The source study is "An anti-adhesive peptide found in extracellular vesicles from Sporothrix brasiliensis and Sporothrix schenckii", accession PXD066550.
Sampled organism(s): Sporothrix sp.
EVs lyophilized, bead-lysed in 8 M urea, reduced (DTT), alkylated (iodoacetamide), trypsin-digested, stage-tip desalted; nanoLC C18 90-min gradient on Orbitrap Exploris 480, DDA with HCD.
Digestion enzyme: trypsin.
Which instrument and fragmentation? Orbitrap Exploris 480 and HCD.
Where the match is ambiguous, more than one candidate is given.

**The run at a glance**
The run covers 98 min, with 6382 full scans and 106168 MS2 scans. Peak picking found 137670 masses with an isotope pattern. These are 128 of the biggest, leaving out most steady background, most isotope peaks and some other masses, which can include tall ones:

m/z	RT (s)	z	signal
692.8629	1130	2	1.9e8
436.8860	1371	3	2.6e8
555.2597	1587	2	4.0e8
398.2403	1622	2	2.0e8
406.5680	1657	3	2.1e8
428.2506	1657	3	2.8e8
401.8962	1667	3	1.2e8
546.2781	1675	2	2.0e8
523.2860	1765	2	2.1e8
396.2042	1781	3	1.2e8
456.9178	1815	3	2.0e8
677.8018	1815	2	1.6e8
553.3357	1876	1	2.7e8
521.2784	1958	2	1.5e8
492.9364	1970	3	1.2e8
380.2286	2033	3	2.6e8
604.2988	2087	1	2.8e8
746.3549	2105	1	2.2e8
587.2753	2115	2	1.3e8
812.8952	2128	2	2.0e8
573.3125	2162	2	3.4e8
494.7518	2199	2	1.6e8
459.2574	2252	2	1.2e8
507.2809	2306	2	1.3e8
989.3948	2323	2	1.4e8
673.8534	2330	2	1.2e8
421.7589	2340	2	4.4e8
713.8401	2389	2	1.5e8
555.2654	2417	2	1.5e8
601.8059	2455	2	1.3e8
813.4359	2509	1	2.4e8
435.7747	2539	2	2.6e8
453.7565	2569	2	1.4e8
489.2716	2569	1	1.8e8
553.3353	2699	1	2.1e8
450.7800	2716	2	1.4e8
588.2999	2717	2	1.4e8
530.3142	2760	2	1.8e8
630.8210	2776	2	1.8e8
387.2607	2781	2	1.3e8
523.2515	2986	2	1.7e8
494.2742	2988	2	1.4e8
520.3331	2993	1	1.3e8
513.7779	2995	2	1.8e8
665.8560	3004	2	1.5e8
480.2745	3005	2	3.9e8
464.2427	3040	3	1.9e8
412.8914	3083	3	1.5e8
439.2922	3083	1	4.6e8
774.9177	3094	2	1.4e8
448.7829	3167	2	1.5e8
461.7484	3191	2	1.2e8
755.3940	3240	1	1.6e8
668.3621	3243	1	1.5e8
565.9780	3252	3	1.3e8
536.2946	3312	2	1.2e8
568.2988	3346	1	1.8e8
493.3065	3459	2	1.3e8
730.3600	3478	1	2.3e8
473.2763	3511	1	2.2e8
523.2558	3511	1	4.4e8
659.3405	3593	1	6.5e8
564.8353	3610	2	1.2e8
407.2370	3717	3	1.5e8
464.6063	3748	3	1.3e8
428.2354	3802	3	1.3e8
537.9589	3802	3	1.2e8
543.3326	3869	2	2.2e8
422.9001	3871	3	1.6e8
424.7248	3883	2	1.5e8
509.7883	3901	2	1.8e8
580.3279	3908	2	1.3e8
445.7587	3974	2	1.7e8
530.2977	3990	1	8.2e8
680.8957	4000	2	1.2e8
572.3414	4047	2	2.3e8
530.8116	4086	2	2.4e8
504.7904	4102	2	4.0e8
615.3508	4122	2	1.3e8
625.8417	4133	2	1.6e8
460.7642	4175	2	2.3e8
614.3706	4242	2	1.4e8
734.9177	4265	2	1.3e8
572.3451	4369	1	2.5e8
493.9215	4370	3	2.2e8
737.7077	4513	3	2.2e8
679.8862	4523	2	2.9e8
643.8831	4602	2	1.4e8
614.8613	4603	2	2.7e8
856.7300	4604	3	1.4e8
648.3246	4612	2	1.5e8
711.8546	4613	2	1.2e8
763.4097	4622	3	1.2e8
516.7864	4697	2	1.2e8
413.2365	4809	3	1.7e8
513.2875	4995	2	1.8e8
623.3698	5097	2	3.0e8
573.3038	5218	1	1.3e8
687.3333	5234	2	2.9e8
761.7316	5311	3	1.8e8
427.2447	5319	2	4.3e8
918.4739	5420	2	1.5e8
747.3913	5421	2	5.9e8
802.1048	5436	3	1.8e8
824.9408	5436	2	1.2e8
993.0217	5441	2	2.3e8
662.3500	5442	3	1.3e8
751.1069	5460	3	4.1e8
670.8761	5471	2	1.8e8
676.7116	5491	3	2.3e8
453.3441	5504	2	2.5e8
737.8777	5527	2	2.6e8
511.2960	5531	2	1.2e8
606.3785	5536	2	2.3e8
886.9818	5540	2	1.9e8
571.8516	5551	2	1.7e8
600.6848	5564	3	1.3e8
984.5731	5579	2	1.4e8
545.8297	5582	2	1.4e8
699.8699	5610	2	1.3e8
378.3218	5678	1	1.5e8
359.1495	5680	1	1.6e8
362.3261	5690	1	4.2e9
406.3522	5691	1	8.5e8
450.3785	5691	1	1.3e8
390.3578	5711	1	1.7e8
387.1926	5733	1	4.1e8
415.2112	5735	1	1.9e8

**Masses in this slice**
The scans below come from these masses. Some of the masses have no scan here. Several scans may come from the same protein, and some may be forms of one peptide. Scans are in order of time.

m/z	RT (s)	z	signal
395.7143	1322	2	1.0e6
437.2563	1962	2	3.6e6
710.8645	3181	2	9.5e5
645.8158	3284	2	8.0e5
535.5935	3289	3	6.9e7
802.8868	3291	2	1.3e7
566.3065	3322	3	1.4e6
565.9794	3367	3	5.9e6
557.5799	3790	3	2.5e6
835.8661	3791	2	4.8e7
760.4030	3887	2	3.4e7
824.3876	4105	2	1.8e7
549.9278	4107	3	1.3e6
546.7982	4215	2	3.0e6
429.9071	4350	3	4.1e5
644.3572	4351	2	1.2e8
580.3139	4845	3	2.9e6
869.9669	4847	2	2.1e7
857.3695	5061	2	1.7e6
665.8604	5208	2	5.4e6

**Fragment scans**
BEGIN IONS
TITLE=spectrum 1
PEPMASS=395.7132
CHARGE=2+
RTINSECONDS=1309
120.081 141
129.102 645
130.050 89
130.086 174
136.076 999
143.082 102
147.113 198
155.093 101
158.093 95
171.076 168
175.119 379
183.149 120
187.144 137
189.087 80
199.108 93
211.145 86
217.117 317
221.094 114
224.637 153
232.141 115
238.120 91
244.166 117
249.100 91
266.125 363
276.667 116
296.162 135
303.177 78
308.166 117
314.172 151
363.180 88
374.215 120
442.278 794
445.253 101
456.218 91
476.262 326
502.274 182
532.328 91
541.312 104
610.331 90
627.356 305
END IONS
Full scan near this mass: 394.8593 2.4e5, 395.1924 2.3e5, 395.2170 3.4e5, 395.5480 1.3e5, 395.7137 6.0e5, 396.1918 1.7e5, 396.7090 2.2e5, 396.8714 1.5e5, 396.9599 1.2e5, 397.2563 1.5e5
Assignments:
175.119,y1 +R
232.141,y2 +G
442.278,y4 +PL
627.356,y6 +GQ
221.094,b2 +YG
158.093,y1-NH3
610.331,y6-NH3
136.076,imm Y
Peptide: YGQPLGR [firm]
Source protein: 40S ribosomal protein S8 (RPS8A, A0ABP0CCV2, Sporothrix eucalyptigena)

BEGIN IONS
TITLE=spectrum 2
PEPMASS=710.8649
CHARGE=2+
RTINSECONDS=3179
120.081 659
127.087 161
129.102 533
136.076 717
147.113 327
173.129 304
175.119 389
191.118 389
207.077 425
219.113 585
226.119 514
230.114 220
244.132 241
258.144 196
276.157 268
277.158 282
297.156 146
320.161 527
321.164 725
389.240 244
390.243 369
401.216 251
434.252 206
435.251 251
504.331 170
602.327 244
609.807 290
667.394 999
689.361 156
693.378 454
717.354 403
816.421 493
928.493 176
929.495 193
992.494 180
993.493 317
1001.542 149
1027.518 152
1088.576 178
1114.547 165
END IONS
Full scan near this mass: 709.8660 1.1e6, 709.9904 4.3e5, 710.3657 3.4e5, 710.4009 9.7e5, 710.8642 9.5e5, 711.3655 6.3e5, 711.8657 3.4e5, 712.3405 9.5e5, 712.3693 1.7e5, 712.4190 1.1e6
Assignments: none
Peptide: no confident match

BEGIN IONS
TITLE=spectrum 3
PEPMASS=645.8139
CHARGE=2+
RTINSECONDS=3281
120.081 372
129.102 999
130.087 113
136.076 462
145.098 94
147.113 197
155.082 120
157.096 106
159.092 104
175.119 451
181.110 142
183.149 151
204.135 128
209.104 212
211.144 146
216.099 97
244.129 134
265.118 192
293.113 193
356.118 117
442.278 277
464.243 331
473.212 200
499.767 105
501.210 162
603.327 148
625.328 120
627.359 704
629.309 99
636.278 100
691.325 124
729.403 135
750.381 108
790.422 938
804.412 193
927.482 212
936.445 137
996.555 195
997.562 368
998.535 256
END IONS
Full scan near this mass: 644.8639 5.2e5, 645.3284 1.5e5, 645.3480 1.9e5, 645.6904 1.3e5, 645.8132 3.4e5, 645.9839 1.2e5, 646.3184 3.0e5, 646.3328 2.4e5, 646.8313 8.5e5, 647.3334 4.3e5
Compared with scan 1, the neutral mass is about 500.20 Da heavier. Recurring here: that scan's y1, y4 and y6.
Assignments:
175.119,y1 +R
442.278,y4 +PLG
627.359,y6 +GQ
790.422,y7 +Y
927.482,y8 +H
464.243,y8 2+
499.767,y9 2+ +A
293.113,b2 +YE
501.210,b4 +AH
265.118,a2
473.212,a4
181.110,int AH-CO
183.149,int PL-CO
209.104,int AH
211.144,int PL
136.076,imm Y
Peptide: YEAHYGQPLGR [firm]
Source protein: 40S ribosomal protein S8 (RPS8A, A0ABP0CCV2, Sporothrix eucalyptigena)

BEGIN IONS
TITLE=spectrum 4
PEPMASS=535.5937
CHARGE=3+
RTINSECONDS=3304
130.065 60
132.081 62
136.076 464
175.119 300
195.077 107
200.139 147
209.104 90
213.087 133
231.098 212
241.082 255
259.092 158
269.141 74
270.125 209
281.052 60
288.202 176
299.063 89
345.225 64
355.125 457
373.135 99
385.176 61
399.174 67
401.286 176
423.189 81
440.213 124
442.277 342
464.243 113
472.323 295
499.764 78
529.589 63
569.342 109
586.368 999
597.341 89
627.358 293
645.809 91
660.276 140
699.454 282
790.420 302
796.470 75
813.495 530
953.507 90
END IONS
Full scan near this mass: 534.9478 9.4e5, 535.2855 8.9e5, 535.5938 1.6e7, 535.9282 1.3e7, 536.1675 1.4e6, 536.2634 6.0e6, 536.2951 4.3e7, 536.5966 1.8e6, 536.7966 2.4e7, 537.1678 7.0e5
Against scan 3, the neutral mass is about 314.15 Da heavier. Shared peaks include scan 3's y1, y4, y6, y7, y8 2+ and y9 2+.
Assignments:
175.119,y1 +R
345.225,y3 +LG
442.277,y4 +P
627.358,y6 +GQ
790.420,y7 +Y
464.243,y8 2+ +H
499.764,y9 2+ +A
645.809,y11 2+ +YE
660.276,b5-H2O
399.174,b6-H2O 2+
529.589,precursor-H2O 3+
136.076,imm Y
Peptide: QWYEAHYGQPLGR [firm]
Source protein: 40S ribosomal protein S8 (RPS8A, A0ABP0CCV2, Sporothrix eucalyptigena)

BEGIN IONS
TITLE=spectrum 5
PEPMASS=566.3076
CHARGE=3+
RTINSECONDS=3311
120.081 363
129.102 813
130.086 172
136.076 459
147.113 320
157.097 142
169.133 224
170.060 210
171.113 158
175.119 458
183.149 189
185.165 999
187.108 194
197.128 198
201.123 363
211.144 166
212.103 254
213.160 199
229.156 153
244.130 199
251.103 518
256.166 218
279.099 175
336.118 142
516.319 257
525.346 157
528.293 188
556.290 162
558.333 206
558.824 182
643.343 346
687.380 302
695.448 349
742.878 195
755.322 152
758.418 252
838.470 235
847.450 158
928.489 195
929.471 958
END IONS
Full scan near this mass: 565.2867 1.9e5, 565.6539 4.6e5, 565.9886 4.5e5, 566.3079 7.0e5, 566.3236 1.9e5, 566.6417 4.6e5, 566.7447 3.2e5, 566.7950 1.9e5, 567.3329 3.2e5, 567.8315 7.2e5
Assignments:
175.119,y1 +R
516.319,y4 +ELV
929.471,y8
742.878,y13 2+
213.160,b2 +VI
185.165,a2
256.166,int GVV
136.076,imm Y
Peptide: VIGVVYHPSNN[Deamidated]ELVR [tentative]; alternatively VIGVVYHPSN[Deamidated]NELVR [speculative]
Same sequence; the site is what is uncertain.
Source protein: 40S ribosomal protein S8 (RPS8A, A0ABP0CCV2, Sporothrix eucalyptigena), if the peptide is right

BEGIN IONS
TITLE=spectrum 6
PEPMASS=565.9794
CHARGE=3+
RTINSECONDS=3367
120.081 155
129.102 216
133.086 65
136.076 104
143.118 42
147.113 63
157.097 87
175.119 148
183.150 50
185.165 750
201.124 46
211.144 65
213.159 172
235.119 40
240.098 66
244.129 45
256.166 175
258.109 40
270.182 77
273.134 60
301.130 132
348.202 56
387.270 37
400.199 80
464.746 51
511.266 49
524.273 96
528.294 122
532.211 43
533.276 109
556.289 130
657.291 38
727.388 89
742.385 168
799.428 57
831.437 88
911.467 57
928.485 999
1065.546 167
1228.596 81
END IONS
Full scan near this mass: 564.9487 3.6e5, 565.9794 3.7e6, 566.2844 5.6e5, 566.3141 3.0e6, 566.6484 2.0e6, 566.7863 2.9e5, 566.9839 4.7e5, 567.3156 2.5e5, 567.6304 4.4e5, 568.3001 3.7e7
Assignments:
175.119,y1 +R
387.270,y3 +LV
831.437,y7
928.485,y8 +P
464.746,y8 2+
1065.546,y9 +H
533.276,y9 2+
1228.596,y10 +Y
742.385,y13 2+ +GVV
213.159,b2 +VI
270.182,b3 +G
911.467,y8-NH3
524.273,y9-H2O 2+
185.165,a2
129.102,int GV-CO
157.097,int GV
235.119,int HP
256.166,int GVV
273.134,int YH-CO
301.130,int YH
400.199,int VYH
136.076,imm Y
Peptide: VIGVVYHPSNNELVR [firm]
Source protein: 40S ribosomal protein S8 (RPS8A, A0ABP0CCV2, Sporothrix eucalyptigena)

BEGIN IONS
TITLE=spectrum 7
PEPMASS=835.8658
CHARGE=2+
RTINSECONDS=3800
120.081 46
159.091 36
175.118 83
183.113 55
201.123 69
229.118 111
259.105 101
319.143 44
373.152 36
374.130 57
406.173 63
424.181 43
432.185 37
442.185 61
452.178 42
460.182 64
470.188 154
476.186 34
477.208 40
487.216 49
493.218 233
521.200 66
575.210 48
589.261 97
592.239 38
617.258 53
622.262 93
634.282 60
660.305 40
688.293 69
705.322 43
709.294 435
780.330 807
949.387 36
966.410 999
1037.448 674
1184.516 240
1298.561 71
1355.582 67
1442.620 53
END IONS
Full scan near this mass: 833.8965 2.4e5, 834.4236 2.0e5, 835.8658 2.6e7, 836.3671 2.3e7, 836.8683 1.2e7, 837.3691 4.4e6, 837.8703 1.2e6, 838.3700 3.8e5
Assignments:
175.118,y1 +R
493.218,y4 +GC[Carbamidomethyl]T
622.262,y5 +E
709.294,y6 +S
780.330,y7 +A
966.410,y8 +W
1037.448,y9 +A
1184.516,y10 +F
1298.561,y11 +N
1355.582,y12 +G
1442.620,y13 +S
229.118,b2 +LD
487.216,b5 +SGN
634.282,b6 +F
705.322,b7 +A
949.387,y8-NH3
470.188,b5-NH3
617.258,b6-NH3
688.293,b7-NH3
201.123,a2
259.105,int SGN
319.143,int GNF
374.130,int DSGN
406.173,int SGNF
120.081,imm F
159.091,imm W
Peptide: LDSGNFAWASEGC[Carbamidomethyl]TR [firm]
Source protein: 40S ribosomal protein S8 (RPS8A, A0ABP0CCV2, Sporothrix eucalyptigena)

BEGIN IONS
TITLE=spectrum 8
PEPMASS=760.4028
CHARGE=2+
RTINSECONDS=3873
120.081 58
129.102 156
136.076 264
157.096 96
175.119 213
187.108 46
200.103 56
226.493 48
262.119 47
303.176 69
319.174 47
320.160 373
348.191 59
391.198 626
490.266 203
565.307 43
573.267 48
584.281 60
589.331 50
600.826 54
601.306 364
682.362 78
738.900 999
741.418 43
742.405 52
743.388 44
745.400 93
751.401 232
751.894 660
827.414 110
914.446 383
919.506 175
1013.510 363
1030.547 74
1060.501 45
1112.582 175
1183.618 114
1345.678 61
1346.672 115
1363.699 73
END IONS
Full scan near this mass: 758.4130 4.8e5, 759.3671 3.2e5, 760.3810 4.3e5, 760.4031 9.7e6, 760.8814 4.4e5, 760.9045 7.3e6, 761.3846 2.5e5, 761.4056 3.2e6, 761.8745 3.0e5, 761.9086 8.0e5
Assignments:
175.119,y1 +R
319.174,y3 +SG
601.306,y6 +PGQ
1030.547,y10
565.307,y11 2+ +V
600.826,y12 2+ +A
1363.699,y13 +Y
682.362,y13 2+
157.096,b1 +[Carbamyl]-L
320.160,b2 +Y
391.198,b3 +A
490.266,b4 +V
589.331,b5 +V
919.506,b8 +SSR
1345.678,b13
584.281,y6-NH3
827.414,y8-NH3
914.446,y9-NH3
1013.510,y10-NH3
1112.582,y11-NH3
1346.672,y13-NH3
745.400,b7-H2O
1183.618,b11-H2O
129.102,a1
751.401,precursor-H2O 2+
751.894,precursor-NH3 2+
187.108,int VS
136.076,imm Y
Peptide: [Carbamyl]-LYAVVSSRPGQSGR [good]
Source protein: 40S ribosomal protein S8 (RPS8A, A0ABP0CCV2, Sporothrix eucalyptigena)

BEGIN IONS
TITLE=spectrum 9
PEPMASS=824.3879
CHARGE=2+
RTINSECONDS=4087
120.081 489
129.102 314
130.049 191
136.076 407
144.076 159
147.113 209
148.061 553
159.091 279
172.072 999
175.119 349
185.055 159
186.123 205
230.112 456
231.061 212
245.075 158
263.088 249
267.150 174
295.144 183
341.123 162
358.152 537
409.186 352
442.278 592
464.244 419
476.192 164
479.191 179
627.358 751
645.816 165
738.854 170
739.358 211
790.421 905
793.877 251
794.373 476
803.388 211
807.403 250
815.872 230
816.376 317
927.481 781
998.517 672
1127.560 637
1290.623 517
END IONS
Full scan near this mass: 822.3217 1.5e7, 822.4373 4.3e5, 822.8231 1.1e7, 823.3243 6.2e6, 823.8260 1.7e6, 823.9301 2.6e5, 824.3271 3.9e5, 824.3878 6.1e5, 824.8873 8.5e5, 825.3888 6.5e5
Relative to scan 4, the neutral mass is about 43.00 Da heavier. Shared peaks include that scan's y1, y4, y6, y7, y8 2+ and y11 2+.
Assignments:
175.119,y1 +R
442.278,y4 +PLG
627.358,y6 +GQ
790.421,y7 +Y
927.481,y8 +H
464.244,y8 2+
998.517,y9 +A
1127.560,y10 +E
1290.623,y11 +Y
645.816,y11 2+
738.854,y12 2+ +W
172.072,b1 +[Carbamyl]-Q
358.152,b2 +W
341.123,b2-NH3
144.076,a1
815.872,precursor-NH3 2+
479.191,int WYE
136.076,imm Y
159.091,imm W
739.358,y12 2+ iso1
816.376,precursor-NH3 2+ iso1
Peptide: [Carbamyl]-QWYEAHYGQPLGR [good]
Source protein: 40S ribosomal protein S8 (RPS8A, A0ABP0CCV2, Sporothrix eucalyptigena)

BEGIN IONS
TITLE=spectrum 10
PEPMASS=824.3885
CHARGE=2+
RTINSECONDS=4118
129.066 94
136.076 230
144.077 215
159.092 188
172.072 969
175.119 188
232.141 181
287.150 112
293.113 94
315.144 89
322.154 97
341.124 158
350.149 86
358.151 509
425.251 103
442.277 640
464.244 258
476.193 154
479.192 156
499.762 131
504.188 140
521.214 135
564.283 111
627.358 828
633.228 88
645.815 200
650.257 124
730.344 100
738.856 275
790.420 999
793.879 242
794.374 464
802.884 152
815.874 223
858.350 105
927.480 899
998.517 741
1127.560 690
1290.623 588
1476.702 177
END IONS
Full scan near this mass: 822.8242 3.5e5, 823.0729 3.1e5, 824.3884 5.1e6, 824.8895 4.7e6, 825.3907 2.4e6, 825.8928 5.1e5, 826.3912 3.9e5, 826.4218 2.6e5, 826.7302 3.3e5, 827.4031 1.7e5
Same precursor as scan 9. The peaks in common include scan 9's y7, y8, y8 2+, y9, y10, y11, y11 2+ and y12 2+.
Assignments:
175.119,y1 +R
232.141,y2 +G
442.277,y4 +PL
627.358,y6 +GQ
790.420,y7 +Y
927.480,y8 +H
464.244,y8 2+
998.517,y9 +A
499.762,y9 2+
1127.560,y10 +E
564.283,y10 2+
1290.623,y11 +Y
645.815,y11 2+
1476.702,y12 +W
738.856,y12 2+
172.072,b1 +[Carbamyl]-Q
358.151,b2 +W
521.214,b3 +Y
650.257,b4 +E
858.350,b6 +AH
425.251,y4-NH3
730.344,y12-NH3 2+
341.124,b2-NH3
504.188,b3-NH3
633.228,b4-NH3
144.077,a1
815.874,precursor-NH3 2+
293.113,int YE
322.154,int WY-CO
350.149,int WY
479.192,int WYE
136.076,imm Y
159.092,imm W
Peptide: [Carbamyl]-QWYEAHYGQPLGR [good]
Source protein: 40S ribosomal protein S8 (RPS8A, A0ABP0CCV2, Sporothrix eucalyptigena)

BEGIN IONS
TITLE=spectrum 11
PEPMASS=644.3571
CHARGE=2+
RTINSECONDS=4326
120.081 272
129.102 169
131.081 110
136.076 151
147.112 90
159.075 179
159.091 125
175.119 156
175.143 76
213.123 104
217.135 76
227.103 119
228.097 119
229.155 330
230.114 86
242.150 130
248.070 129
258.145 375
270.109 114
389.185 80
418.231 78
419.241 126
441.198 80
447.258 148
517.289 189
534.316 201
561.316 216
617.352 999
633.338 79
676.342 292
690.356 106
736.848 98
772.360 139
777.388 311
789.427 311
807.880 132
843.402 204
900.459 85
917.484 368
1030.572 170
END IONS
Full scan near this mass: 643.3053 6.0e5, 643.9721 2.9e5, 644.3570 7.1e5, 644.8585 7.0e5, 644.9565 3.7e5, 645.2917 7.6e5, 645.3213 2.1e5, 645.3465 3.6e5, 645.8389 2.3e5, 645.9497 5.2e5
Assignments:
175.119,y1 +R
419.241,y3 +PF
561.316,y5 +AA
676.342,y6 +D
789.427,y7 +I
917.484,y8 +Q
1030.572,y9 +I
159.075,b2 +SA
258.145,b3 +V
900.459,y8-NH3
131.081,a2
120.081,imm F
Peptide: SAVIQIDAAPFR [firm]
Source protein: 40S ribosomal protein S8 (RPS8A, A0ABP0CCV2, Sporothrix eucalyptigena)

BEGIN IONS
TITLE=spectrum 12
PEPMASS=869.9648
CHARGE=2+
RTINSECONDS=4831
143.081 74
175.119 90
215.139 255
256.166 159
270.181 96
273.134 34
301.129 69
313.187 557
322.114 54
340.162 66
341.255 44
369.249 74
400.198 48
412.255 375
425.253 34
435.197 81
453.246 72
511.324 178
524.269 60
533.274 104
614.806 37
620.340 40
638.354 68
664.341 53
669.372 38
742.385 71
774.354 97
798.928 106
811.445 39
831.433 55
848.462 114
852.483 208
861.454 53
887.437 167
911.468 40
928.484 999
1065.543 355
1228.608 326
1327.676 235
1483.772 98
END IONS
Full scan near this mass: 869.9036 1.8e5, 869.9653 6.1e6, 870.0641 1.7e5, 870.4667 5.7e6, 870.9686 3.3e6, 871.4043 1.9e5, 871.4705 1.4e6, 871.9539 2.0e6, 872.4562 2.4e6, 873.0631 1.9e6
Compared with scan 6, this peptide measures about 43.00 Da heavier. Recurring here: that scan's y1, y7, y8, y9, y9 2+, y10 and y13 2+. Shifted by that mass: that scan's b2 to 256.166, b3 to 313.187.
Assignments:
175.119,y1 +R
831.433,y7
928.484,y8 +P
1065.543,y9 +H
533.274,y9 2+
1228.608,y10 +Y
614.806,y10 2+
1327.676,y11 +V
664.341,y11 2+
1483.772,y13 +GV
742.385,y13 2+
798.928,y14 2+ +I
143.081,b1 +[Carbamyl]-V
256.166,b2 +I
313.187,b3 +G
412.255,b4 +V
511.324,b5 +V
811.445,b7 +YH
524.269,y9-H2O 2+
861.454,precursor-NH3 2+
270.181,int IGV
273.134,int YH-CO
301.129,int YH
369.249,int IGVV
400.198,int VYH
Peptide: [Carbamyl]-VIGVVYHPSNNELVR [good]
Source protein: 40S ribosomal protein S8 (RPS8A, A0ABP0CCV2, Sporothrix eucalyptigena)

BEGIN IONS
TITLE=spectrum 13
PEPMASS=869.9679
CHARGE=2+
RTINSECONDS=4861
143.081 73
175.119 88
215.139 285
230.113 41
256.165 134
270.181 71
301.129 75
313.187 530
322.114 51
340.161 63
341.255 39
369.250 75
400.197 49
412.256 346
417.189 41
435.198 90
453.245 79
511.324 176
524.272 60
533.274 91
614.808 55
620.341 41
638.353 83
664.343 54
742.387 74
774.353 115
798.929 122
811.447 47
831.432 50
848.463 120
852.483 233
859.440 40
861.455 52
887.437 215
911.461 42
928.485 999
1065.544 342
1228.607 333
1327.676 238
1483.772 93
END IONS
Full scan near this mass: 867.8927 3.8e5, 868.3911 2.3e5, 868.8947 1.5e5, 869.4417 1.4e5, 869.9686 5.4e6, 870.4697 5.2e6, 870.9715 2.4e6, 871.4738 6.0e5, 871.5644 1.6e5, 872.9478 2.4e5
Same precursor as scan 12. Shared peaks include that scan's y9 2+, y10, y10 2+, y11, y11 2+, y13, y13 2+ and y14 2+.
Assignments:
175.119,y1 +R
831.432,y7
928.485,y8 +P
1065.544,y9 +H
533.274,y9 2+
1228.607,y10 +Y
614.808,y10 2+
1327.676,y11 +V
664.343,y11 2+
1483.772,y13 +GV
742.387,y13 2+
798.929,y14 2+ +I
143.081,b1 +[Carbamyl]-V
256.165,b2 +I
313.187,b3 +G
412.256,b4 +V
511.324,b5 +V
811.447,b7 +YH
911.461,y8-NH3
524.272,y9-H2O 2+
861.455,precursor-NH3 2+
270.181,int IGV
301.129,int YH
369.250,int IGVV
400.197,int VYH
Peptide: [Carbamyl]-VIGVVYHPSNNELVR [good]
Source protein: 40S ribosomal protein S8 (RPS8A, A0ABP0CCV2, Sporothrix eucalyptigena)

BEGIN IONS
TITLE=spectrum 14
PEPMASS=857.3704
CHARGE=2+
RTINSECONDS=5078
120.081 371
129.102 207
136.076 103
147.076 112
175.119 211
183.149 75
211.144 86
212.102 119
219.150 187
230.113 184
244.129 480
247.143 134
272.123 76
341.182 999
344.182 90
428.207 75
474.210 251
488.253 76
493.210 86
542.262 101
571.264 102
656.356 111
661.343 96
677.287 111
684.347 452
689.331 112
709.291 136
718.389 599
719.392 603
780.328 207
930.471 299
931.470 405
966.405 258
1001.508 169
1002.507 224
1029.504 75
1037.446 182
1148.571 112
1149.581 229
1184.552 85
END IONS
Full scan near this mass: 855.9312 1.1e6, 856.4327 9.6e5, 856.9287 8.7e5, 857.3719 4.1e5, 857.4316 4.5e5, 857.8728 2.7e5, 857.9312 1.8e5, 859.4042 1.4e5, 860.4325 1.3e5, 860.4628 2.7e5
Relative to scan 7, this peptide measures about 43.01 Da heavier. Recurring here: scan 7's y1, y6, y7, y8 and y9. Shifted by that mass: that scan's b2 to 272.123, b6 to 677.287.
Assignments:
175.119,y1 +R
709.291,y6
780.328,y7 +A
966.405,y8 +W
1037.446,y9 +A
272.123,b2 +[Carbamyl]-LD
677.287,b6
129.102,a1
244.129,a2
120.081,imm F
Peptide: [Carbamyl]-LDSGNFAWASEGC[Carbamidomethyl]TR [good]
Source protein: 40S ribosomal protein S8 (RPS8A, A0ABP0CCV2, Sporothrix eucalyptigena)

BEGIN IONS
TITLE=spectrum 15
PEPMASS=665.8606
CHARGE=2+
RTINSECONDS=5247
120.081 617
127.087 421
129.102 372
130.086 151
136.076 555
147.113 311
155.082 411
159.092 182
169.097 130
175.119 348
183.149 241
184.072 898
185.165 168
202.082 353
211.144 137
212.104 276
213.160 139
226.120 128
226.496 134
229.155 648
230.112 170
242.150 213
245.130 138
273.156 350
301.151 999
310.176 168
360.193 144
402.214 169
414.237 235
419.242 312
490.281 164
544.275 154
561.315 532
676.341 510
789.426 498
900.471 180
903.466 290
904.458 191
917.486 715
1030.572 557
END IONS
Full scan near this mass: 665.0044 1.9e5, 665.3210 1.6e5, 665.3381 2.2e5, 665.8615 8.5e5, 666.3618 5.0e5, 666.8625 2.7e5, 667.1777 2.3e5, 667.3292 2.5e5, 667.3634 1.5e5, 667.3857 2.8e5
Against scan 11, the neutral mass is about 43.01 Da heavier. Shared peaks include scan 11's y1, y3, y5, y6, y7, y8 and y9. Shifted by that mass: that scan's b2 to 202.082, b3 to 301.151.
Assignments:
175.119,y1 +R
419.242,y3 +PF
490.281,y4 +A
561.315,y5 +A
676.341,y6 +D
789.426,y7 +I
917.486,y8 +Q
1030.572,y9 +I
202.082,b2 +[Carbamyl]-SA
301.151,b3 +V
414.237,b4 +I
402.214,y3-NH3
184.072,b2-H2O
273.156,a3
169.097,int AP
185.165,int VI-CO
213.160,int VI
242.150,int IQ
245.130,int PF
120.081,imm F
Peptide: [Carbamyl]-SAVIQIDAAPFR [good]
Source protein: 40S ribosomal protein S8 (RPS8A, A0ABP0CCV2, Sporothrix eucalyptigena)

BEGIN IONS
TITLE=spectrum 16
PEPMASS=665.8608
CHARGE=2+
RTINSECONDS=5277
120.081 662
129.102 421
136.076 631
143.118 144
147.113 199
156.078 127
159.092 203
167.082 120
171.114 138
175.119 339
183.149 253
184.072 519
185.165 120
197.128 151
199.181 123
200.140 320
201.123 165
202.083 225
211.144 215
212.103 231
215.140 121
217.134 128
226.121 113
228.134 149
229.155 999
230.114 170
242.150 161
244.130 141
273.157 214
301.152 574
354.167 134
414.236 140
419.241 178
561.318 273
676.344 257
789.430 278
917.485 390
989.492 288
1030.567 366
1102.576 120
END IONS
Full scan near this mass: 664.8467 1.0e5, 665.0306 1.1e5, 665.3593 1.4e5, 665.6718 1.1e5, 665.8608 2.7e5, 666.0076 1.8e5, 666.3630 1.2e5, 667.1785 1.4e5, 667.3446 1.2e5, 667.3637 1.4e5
The same precursor as scan 15. Recurring here: that scan's b4, y1, y3, y5, y6, y7, y8 and y9.
Assignments:
175.119,y1 +R
419.241,y3 +PF
561.318,y5 +AA
676.344,y6 +D
789.430,y7 +I
917.485,y8 +Q
1030.567,y9 +I
202.083,b2 +[Carbamyl]-SA
301.152,b3 +V
414.236,b4 +I
184.072,b2-H2O
273.157,a3
143.118,int AV-CO
171.114,int AV
242.150,int IQ
120.081,imm F
Peptide: [Carbamyl]-SAVIQIDAAPFR [good]
Source protein: 40S ribosomal protein S8 (RPS8A, A0ABP0CCV2, Sporothrix eucalyptigena)

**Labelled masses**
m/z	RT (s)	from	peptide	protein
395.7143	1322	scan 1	YGQPLGR	RPS8A
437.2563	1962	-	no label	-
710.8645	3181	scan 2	no label	-
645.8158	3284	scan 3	YEAHYGQPLGR	RPS8A
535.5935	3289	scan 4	QWYEAHYGQPLGR	RPS8A
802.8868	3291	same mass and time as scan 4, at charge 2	QWYEAHYGQPLGR	RPS8A
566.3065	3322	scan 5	VIGVVYHPSNN[Deamidated]ELVR (only a guess)	RPS8A, if the peptide is right
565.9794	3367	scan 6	VIGVVYHPSNNELVR	RPS8A
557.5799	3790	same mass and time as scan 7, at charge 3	LDSGNFAWASEGC[Carbamidomethyl]TR	RPS8A
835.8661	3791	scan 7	LDSGNFAWASEGC[Carbamidomethyl]TR	RPS8A
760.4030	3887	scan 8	[Carbamyl]-LYAVVSSRPGQSGR	RPS8A
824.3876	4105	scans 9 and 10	[Carbamyl]-QWYEAHYGQPLGR	RPS8A
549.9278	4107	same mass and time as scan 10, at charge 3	[Carbamyl]-QWYEAHYGQPLGR	RPS8A
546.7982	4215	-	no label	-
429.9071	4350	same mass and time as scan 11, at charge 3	SAVIQIDAAPFR	RPS8A
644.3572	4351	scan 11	SAVIQIDAAPFR	RPS8A
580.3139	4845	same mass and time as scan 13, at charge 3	[Carbamyl]-VIGVVYHPSNNELVR	RPS8A
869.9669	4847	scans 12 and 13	[Carbamyl]-VIGVVYHPSNNELVR	RPS8A
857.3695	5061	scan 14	[Carbamyl]-LDSGNFAWASEGC[Carbamidomethyl]TR	RPS8A
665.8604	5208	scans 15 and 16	[Carbamyl]-SAVIQIDAAPFR	RPS8A

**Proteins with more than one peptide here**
- Scans 1, 3, 4, 6, 7, 8, 9, 10, 11, 12, 13, 14, 15 and 16: 7 peptides of 40S ribosomal protein S8 (RPS8A, A0ABP0CCV2, Sporothrix eucalyptigena). These scans cover residues 60-74, 78-92, 99-123 and 169-182 of its 202 residues. Scan 5 may belong here too.